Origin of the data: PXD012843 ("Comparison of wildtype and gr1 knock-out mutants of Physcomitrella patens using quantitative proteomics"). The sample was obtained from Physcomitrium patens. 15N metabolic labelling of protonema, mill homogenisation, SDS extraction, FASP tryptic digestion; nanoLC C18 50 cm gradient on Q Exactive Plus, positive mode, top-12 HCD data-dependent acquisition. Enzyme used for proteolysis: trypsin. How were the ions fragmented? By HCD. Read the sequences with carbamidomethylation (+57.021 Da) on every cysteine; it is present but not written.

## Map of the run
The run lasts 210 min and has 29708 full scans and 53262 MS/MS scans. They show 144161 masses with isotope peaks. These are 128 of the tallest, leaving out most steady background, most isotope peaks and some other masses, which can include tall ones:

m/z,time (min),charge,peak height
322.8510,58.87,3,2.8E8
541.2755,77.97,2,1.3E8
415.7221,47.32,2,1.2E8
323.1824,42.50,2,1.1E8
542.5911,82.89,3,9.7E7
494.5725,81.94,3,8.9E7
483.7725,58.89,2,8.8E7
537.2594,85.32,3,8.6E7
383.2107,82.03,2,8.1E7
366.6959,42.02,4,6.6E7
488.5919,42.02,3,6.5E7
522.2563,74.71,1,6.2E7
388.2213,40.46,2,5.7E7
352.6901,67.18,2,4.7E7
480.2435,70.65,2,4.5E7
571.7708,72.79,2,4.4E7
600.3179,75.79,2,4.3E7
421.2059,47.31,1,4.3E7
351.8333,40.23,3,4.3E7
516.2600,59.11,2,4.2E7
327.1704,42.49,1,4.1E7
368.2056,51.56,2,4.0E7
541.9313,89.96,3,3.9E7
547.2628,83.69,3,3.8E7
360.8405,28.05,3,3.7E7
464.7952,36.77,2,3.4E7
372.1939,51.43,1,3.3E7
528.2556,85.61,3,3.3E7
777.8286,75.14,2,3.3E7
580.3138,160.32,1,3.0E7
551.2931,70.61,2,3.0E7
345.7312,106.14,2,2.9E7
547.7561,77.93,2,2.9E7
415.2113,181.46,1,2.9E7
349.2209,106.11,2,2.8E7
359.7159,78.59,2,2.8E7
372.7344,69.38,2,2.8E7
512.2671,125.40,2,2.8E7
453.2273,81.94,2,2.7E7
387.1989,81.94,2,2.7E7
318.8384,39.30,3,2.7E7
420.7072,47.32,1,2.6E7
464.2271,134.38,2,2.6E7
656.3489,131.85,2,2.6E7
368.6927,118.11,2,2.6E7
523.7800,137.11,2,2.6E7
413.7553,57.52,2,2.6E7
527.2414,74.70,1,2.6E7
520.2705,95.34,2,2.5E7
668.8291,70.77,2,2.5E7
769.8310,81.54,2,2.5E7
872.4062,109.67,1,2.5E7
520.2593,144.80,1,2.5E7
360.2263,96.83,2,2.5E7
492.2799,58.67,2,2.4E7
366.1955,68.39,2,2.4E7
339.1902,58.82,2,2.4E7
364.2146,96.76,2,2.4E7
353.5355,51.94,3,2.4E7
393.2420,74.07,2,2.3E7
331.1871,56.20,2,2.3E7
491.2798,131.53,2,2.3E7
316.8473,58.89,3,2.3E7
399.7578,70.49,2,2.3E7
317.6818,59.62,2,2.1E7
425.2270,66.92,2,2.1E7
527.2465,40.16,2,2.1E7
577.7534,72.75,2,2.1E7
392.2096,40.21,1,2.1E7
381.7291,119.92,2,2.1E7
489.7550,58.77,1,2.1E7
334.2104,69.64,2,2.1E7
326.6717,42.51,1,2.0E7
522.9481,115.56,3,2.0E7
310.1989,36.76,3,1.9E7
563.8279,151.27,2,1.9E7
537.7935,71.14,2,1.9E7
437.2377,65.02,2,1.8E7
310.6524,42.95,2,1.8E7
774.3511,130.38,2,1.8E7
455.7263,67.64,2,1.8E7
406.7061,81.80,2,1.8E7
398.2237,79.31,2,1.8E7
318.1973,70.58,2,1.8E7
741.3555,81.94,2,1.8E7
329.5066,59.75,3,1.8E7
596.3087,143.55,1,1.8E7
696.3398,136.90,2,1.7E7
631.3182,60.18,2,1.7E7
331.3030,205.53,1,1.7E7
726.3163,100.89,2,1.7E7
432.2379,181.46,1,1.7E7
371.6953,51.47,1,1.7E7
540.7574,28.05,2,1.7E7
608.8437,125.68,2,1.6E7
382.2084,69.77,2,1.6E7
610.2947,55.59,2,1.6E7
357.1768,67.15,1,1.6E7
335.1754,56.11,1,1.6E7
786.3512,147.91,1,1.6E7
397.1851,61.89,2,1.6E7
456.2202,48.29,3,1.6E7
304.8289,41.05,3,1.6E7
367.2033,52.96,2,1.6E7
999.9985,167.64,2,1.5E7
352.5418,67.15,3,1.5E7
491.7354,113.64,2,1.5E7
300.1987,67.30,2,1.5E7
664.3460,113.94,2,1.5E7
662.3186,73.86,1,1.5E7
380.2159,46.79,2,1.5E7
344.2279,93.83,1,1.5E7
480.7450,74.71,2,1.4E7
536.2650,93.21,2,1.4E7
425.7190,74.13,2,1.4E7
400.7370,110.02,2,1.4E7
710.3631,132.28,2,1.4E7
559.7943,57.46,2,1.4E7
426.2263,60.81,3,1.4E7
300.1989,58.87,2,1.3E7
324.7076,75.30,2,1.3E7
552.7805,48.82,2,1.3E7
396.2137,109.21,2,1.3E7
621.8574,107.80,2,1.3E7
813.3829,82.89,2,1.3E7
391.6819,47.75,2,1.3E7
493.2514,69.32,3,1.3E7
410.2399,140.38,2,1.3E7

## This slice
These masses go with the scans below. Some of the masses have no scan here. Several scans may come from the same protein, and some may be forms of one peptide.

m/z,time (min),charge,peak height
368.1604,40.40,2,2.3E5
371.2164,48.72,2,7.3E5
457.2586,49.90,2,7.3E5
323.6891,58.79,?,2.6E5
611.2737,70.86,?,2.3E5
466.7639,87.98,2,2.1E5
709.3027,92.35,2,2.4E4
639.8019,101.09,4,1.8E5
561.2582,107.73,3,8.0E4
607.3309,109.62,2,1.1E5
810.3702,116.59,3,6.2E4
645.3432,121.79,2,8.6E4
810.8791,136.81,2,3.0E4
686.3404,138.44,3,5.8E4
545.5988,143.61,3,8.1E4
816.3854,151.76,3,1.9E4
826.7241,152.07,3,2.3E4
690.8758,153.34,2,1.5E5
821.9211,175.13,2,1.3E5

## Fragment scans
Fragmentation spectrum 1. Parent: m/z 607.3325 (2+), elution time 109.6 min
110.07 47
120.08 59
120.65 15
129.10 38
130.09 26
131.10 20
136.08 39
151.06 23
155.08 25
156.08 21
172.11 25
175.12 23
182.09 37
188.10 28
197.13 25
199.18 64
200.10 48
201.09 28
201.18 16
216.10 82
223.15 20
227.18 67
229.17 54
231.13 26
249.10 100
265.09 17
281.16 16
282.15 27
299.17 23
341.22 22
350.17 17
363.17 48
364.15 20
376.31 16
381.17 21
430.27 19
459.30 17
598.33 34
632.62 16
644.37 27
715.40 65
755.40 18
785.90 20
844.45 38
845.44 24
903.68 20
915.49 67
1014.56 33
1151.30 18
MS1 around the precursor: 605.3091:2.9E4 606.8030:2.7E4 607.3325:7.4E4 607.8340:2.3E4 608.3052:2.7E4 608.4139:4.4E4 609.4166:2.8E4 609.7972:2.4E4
Assigned peaks: 175.12 -> y1 | 430.27 -> y4 | 644.37 -> y6 | 715.40 -> y7 | 844.45 -> y8 | 915.49 -> y9 | 1014.56 -> y10 | 200.10 -> b2 | 299.17 -> b3 | 182.09 -> b2-H2O | 281.16 -> b3-H2O | 282.15 -> b3-NH3 | 172.11 -> a2 | 598.33 -> precursor-H2O^2+
Candidates, best first: {"QAVAEAVDAAIR": "99%"}
Source protein: YbaK/aminoacyl-tRNA synthetase-associated domain-containing protein (LOC112295266, A0A2K1J209)

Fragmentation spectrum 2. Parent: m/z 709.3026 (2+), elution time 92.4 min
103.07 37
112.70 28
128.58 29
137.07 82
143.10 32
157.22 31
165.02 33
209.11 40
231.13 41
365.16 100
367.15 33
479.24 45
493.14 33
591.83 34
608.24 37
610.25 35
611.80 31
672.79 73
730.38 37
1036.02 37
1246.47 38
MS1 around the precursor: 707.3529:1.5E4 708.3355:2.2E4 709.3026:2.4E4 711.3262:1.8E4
Assigned peaks: no ion series assigned
Candidates, best first: no reliable match

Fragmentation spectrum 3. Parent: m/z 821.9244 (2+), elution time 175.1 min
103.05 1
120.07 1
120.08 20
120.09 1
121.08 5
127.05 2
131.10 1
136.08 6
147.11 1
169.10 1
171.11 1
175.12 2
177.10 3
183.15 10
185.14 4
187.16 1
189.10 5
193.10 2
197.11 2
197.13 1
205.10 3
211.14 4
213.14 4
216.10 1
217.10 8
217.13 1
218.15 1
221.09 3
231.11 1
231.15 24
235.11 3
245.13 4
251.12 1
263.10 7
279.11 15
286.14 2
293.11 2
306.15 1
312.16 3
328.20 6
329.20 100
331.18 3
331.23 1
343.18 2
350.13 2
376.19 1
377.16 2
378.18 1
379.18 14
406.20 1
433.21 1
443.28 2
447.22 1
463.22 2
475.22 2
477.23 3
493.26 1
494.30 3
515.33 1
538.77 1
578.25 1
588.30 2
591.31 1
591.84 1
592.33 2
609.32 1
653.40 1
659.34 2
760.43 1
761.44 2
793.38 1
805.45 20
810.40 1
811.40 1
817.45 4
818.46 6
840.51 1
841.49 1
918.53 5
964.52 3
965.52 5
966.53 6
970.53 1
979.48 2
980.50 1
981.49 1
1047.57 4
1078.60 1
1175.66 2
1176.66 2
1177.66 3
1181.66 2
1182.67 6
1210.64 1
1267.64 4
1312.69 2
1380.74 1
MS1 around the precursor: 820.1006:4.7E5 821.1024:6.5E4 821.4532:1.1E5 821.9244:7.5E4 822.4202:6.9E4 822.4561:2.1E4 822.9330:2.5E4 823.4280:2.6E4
Assigned peaks: 147.11 -> y1 | 218.15 -> y2 | 331.23 -> y3 | 494.30 -> y4 | 609.32 -> y5 | 805.45 -> y7 | 918.53 -> y8 | 1047.57 -> y9 | 1210.64 -> y10 | 1380.74 -> y12 | 263.10 -> b2 | 376.19 -> b3 | 433.21 -> b4 | 591.31 -> y5-H2O | 235.11 -> a2 | 120.08 -> imm. F | 136.08 -> imm. Y
Candidates, best first: {"FDLGYEIPVDYLAK": "99%"}
Source protein: Proteasome subunit alpha type (LOC112276305, A9SPF1)

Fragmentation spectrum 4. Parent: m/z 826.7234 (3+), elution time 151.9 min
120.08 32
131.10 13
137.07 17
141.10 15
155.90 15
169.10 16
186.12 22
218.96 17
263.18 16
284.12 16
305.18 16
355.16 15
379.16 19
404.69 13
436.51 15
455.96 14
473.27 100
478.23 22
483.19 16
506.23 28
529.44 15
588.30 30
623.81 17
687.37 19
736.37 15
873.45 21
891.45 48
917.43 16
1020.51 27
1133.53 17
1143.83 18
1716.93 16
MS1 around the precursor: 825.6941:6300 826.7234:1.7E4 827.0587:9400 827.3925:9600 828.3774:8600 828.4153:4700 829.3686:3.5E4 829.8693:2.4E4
Assigned peaks: 305.18 -> y3 | 473.27 -> y5 | 588.30 -> y6 | 687.37 -> y7 | 891.45 -> y9 | 1020.51 -> y10 | 506.23 -> b5 | 186.12 -> y2-H2O | 873.45 -> y9-H2O | 478.23 -> a5 | 141.10 -> int PA-CO | 169.10 -> int PA | 284.12 -> int PEG | 355.16 -> int EGPA | 120.08 -> imm. F
Candidates, best first: {"SDGFVVQTGDPEGPAEGFVDPATGK with an M+1 precursor": "90%"}
Source protein: a variant or close relative of peptidylprolyl isomerase (LOC112286976, A0A7I4ELL7)

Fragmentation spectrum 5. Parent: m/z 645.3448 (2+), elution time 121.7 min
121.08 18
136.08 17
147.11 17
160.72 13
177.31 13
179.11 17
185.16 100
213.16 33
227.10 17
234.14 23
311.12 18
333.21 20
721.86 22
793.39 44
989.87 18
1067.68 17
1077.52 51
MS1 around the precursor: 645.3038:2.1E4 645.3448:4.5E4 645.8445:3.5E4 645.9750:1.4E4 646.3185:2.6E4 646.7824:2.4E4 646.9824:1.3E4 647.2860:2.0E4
Assigned peaks: 147.11 -> y1 | 234.14 -> y2 | 333.21 -> y3 | 793.39 -> y7 | 1077.52 -> y10 | 213.16 -> b2 | 185.16 -> a2
Candidates, best first: {"LVGNIEEAMVSK": "90%"}
Source protein: peptidylprolyl isomerase (LOC112286976, A0A7I4ELL7)

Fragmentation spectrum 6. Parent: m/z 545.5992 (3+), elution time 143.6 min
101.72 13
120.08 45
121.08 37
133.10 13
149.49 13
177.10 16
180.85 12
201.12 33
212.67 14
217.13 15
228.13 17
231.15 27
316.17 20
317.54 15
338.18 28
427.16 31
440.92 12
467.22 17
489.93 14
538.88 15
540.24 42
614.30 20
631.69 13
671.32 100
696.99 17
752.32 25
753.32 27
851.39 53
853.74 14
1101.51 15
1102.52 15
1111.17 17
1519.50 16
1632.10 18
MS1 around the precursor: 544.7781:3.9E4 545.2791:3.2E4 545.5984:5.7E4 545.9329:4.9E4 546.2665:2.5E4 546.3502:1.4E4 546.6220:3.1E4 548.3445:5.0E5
Assigned peaks: 338.18 -> y2 | 467.22 -> y3 | 614.30 -> y4 | 671.32 -> y5 | 427.16 -> b4 | 540.24 -> b5 | 752.32 -> b7 | 851.39 -> b8 | 120.08 -> imm. F
Candidates, best first: {"DSSHIPDVIGFEYR": "99%"}
Source protein: Phosphatidic acid phosphatase type 2/haloperoxidase domain-containing protein (LOC112293688, A9RL46)

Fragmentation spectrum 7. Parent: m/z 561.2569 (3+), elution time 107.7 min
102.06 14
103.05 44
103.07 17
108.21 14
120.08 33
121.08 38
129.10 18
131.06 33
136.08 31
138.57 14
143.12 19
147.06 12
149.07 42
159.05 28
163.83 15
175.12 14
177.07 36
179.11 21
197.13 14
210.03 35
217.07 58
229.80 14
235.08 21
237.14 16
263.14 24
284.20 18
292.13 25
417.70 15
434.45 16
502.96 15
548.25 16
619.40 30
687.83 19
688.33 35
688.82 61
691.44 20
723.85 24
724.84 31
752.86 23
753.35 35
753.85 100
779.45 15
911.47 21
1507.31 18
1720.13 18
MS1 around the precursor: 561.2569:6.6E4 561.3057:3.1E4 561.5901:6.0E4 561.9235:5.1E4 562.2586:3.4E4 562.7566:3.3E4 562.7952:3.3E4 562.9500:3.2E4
Assigned peaks: no ion series assigned
Candidates, best first: none found

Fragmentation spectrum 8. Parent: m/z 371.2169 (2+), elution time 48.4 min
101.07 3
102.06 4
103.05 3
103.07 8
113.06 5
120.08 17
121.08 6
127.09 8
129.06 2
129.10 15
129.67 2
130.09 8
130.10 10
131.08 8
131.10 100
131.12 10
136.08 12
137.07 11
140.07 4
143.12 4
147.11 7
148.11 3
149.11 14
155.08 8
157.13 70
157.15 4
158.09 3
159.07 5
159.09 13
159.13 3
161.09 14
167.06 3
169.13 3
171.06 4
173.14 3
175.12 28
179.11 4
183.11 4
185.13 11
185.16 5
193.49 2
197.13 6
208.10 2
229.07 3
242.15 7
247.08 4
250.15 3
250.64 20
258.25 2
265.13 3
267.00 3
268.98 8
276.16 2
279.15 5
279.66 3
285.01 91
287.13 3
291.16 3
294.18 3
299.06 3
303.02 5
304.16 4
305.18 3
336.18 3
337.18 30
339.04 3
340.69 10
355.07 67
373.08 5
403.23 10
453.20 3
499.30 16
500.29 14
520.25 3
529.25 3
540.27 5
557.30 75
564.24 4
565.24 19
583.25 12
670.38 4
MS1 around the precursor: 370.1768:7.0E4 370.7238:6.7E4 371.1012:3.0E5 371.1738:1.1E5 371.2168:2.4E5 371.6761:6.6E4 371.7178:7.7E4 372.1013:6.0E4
Assigned peaks: 175.12 -> y1 | 304.16 -> y2 | 403.23 -> y3 | 500.29 -> y4 | 250.64 -> y4^2+ | 557.30 -> y5 | 279.15 -> y5^2+ | 670.38 -> y6 | 185.13 -> b2 | 242.15 -> b3 | 158.09 -> y1-NH3 | 287.13 -> y2-NH3 | 540.27 -> y5-NH3 | 157.13 -> a2 | 102.06 -> imm. E
Candidates, best first: {"ALGPVER": "99%"}
Source protein: peptidylprolyl isomerase (LOC112286976, A0A7I4ELL7)

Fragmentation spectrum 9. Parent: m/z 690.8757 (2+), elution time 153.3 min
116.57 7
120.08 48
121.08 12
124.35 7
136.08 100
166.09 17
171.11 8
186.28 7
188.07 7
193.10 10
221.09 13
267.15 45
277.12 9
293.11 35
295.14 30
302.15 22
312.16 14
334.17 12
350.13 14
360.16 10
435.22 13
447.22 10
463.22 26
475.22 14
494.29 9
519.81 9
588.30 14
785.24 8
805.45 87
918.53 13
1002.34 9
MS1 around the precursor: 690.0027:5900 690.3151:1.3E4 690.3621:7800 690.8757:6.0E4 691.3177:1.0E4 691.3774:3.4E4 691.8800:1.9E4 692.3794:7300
Against scan 3, this peptide measures about 262.10 Da lighter. Shared peaks include that scan's y4, y7 and y8. Moved by the same mass: that scan's b4 to 171.11 (b2 here).
Assigned peaks: 494.29 -> y4 | 805.45 -> y7 | 918.53 -> y8 | 171.11 -> b2 | 334.17 -> b3 | 463.22 -> b4 | 435.22 -> a4 | 312.16 -> int PVD | 350.13 -> int GYE | 475.22 -> int PVDY | 588.30 -> int PVDYL | 136.08 -> imm. Y
Candidates, best first: {"LGYEIPVDYLAK": "90%"}
Source protein: Proteasome subunit alpha type (LOC112276305, A9SPF1)

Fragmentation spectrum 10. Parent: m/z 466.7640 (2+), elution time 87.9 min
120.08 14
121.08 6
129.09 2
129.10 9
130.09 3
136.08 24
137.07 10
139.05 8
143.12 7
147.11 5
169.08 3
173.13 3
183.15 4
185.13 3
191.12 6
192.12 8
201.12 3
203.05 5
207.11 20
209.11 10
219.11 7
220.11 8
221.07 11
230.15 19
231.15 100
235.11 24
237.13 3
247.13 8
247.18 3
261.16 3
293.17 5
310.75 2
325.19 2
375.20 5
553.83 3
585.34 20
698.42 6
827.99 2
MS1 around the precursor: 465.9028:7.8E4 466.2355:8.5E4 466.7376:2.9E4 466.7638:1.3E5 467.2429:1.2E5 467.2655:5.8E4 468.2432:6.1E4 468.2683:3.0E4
Assigned peaks: 147.11 -> y1 | 261.16 -> y2 | 375.20 -> y3 | 585.34 -> y5 | 293.17 -> y5^2+ | 698.42 -> y6 | 235.11 -> b2 | 129.10 -> y1-H2O | 130.09 -> y1-NH3 | 207.11 -> a2 | 325.19 -> int PIN | 136.08 -> imm. Y
Candidates, best first: {"YALPINNK": "99%"}
Source protein: a variant or close relative of peptidylprolyl isomerase (LOC112286976, A0A7I4ELL7)

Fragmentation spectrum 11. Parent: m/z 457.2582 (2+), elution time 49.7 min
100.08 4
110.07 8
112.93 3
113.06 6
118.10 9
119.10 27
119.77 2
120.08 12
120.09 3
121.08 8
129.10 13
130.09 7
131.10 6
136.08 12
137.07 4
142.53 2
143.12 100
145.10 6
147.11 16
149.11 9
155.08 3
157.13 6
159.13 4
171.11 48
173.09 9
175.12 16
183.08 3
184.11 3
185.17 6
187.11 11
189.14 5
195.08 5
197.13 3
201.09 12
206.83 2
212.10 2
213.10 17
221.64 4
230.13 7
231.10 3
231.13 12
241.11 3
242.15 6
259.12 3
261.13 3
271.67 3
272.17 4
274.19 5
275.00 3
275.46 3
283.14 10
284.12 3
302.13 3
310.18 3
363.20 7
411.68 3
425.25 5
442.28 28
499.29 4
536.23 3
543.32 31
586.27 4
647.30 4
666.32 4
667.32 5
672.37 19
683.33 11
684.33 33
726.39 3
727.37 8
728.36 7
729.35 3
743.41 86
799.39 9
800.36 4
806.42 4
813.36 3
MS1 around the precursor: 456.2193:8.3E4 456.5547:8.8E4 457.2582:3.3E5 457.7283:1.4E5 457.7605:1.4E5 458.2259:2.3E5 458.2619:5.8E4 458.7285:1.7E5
Assigned peaks: 175.12 -> y1 | 274.19 -> y2 | 442.28 -> y4 | 221.64 -> y4^2+ | 543.32 -> y5 | 272.17 -> y5^2+ | 672.37 -> y6 | 743.41 -> y7 | 171.11 -> b2 | 242.15 -> b3 | 425.25 -> y4-NH3 | 363.20 -> y7-H2O^2+ | 143.12 -> a2 | 173.09 -> int AE-CO | 183.08 -> int AE-H2O | 201.09 -> int AE | 231.10 -> int ET | 302.13 -> int AET
Candidates, best first: {"AVAETPAVR": "99%"}
Source protein: 60S ribosomal protein L6 (LOC112279213, A9RUW5)

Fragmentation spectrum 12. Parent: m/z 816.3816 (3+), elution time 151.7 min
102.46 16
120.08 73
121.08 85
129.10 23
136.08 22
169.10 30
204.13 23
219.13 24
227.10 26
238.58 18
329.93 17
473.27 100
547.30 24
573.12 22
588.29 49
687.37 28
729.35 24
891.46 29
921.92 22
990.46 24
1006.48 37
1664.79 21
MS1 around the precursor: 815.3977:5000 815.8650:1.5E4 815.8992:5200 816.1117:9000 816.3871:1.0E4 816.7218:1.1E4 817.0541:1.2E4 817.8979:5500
Assigned peaks: 204.13 -> y2 | 473.27 -> y5 | 588.29 -> y6 | 687.37 -> y7 | 891.46 -> y9 | 1006.48 -> y10 | 729.35 -> y15^2+ | 990.46 -> b10 | 129.10 -> y1-H2O | 169.10 -> int PA | 227.10 -> int PE | 120.08 -> imm. F
Candidates, best first: {"ADGFVVQTGDPEGPADGFVDPATGK": "90%"}
Source protein: peptidylprolyl isomerase (LOC112286976, A0A7I4ELL7)

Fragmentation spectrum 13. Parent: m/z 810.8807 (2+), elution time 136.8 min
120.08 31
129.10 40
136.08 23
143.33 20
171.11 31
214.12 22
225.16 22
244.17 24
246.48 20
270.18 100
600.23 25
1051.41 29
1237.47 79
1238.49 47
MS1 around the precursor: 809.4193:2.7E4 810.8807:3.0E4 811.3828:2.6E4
Assigned peaks: 244.17 -> y2 | 171.11 -> b2 | 270.18 -> b3 | 129.10 -> y1-H2O | 120.08 -> imm. F
Candidates, best first: {"IGVLGEDDDGEEFPK with an M+1 precursor": "90%"}
Source protein: Uncharacterized protein (LOC112278463, A0A2K1IAA3)

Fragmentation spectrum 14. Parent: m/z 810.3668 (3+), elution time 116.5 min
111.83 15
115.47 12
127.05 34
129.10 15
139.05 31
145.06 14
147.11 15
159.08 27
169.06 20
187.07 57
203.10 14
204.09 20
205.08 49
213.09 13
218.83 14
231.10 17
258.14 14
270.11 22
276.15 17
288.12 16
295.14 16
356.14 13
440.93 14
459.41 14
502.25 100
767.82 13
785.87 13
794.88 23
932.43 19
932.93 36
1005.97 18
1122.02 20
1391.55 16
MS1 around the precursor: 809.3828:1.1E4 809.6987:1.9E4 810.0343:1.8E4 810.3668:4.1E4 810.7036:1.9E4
Assigned peaks: 147.11 -> y1 | 276.15 -> y2 | 203.10 -> y3^2+ | 502.25 -> y4 | 932.43 -> y16^2+ | 1005.97 -> y17^2+ | 187.07 -> b2 | 288.12 -> b3 | 129.10 -> y1-H2O | 258.14 -> y2-H2O | 785.87 -> y14-NH3^2+ | 169.06 -> b2-H2O | 270.11 -> b3-H2O | 159.08 -> a2 | 213.09 -> int ET-H2O | 231.10 -> int ET | 295.14 -> int FF | 356.14 -> int PEE | 932.93 -> y16^2+ M+1
Candidates, best first: {"GETEFFEAEKENEGNTLPEEK with an M+2 precursor": "80%", "GETEFFEAEKEN[+0.9840]EGNTLPEEK with an M+1 precursor": "5%", "none of these": "15%"}
The 1 Da shift has two readings: isotope or deamidation.
Source protein: 60S ribosomal protein L6 (LOC112279213, A9RUW5)

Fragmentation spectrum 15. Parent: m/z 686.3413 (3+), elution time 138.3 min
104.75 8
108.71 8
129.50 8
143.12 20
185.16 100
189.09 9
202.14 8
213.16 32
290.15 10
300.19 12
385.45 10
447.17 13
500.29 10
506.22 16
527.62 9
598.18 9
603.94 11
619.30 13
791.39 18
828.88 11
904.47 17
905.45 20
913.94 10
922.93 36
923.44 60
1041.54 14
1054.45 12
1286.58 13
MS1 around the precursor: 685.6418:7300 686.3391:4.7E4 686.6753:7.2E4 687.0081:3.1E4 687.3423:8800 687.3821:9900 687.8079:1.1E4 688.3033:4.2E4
Assigned peaks: 290.15 -> y2 | 506.22 -> y4 | 619.30 -> y5 | 791.39 -> y7 | 904.47 -> y8 | 1041.54 -> y9 | 828.88 -> y14^2+ | 922.93 -> y16^2+ | 213.16 -> b2 | 300.19 -> b3 | 185.16 -> a2 | 189.09 -> int ST | 447.17 -> int STEE | 923.44 -> y16^2+ M+1
Candidates, best first: {"VLSTEEIDEHLTAISERD": "99%"}
Source protein: Proteasome subunit alpha type (LOC112276305, A9SPF1)

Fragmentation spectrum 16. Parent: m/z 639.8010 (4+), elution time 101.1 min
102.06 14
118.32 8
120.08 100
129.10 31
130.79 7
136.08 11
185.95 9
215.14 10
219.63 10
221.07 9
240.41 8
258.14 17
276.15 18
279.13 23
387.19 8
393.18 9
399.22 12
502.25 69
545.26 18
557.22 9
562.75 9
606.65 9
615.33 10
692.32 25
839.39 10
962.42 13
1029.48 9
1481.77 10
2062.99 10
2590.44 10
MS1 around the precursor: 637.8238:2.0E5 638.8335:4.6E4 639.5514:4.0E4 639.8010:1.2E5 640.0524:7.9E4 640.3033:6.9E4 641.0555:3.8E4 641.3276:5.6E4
Assigned peaks: 276.15 -> y2 | 502.25 -> y4 | 615.33 -> y5 | 545.26 -> b5 | 692.32 -> b6 | 839.39 -> b7 | 129.10 -> y1-H2O | 258.14 -> y2-H2O | 387.19 -> y3-H2O | 962.42 -> b17-NH3^2+ | 215.14 -> int TL | 102.06 -> imm. E | 120.08 -> imm. F
Candidates, best first: {"KGETEFFEAEKENEGNTLPEEK with an M+1 precursor": "80%", "none of these": "20%"}
Source protein: 60S ribosomal protein L6 (LOC112279213, A9RUW5), if the peptide is right

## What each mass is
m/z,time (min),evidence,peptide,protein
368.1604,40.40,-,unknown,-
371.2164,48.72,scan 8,ALGPVER,peptidylprolyl isomerase (A0A7I4ELL7)
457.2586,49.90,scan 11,AVAETPAVR,60S ribosomal protein L6 (A9RUW5)
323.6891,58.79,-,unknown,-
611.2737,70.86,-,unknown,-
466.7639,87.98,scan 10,YALPINNK,a variant or close relative of peptidylprolyl isomerase (A0A7I4ELL7)
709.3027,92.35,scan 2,unknown,-
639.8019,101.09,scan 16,KGETEFFEAEKENEGNTLPEEK with an M+1 precursor (uncertain),"60S ribosomal protein L6 (A9RUW5), if the peptide is right"
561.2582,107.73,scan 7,unknown,-
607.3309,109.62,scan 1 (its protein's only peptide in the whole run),QAVAEAVDAAIR,YbaK/aminoacyl-tRNA synthetase-associated domain-containing protein (A0A2K1J209) (rests on one peptide)
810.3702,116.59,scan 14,GETEFFEAEKENEGNTLPEEK with an M+2 precursor (uncertain),60S ribosomal protein L6 (A9RUW5)
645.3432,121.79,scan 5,LVGNIEEAMVSK,peptidylprolyl isomerase (A0A7I4ELL7)
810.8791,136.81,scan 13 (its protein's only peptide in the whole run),IGVLGEDDDGEEFPK with an M+1 precursor,Uncharacterized protein (A0A2K1IAA3) (rests on one peptide)
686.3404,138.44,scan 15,VLSTEEIDEHLTAISERD,Proteasome subunit alpha type (A9SPF1)
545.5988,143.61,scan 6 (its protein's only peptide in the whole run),DSSHIPDVIGFEYR,Phosphatidic acid phosphatase type 2/haloperoxidase domain-containing protein (A9RL46) (rests on one peptide)
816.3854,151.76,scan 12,ADGFVVQTGDPEGPADGFVDPATGK,peptidylprolyl isomerase (A0A7I4ELL7)
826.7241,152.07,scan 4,SDGFVVQTGDPEGPAEGFVDPATGK with an M+1 precursor,a variant or close relative of peptidylprolyl isomerase (A0A7I4ELL7)
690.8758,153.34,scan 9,LGYEIPVDYLAK,Proteasome subunit alpha type (A9SPF1)
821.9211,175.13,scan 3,FDLGYEIPVDYLAK,Proteasome subunit alpha type (A9SPF1)

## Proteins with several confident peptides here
- Scans 3, 9 and 15: 3 peptides of Proteasome subunit alpha type (LOC112276305, A9SPF1). These scans cover residues 103-116 and 229-246 of its 246 residues.
- Scans 4, 5, 8, 10 and 12: 5 peptides of peptidylprolyl isomerase (LOC112286976, A0A7I4ELL7) or of its close relatives.
- Scans 11 and 14: 2 peptides of 60S ribosomal protein L6 (LOC112279213, A9RUW5). These scans cover residues 50-58 and 169-189 of its 231 residues. Scan 16 may belong here too.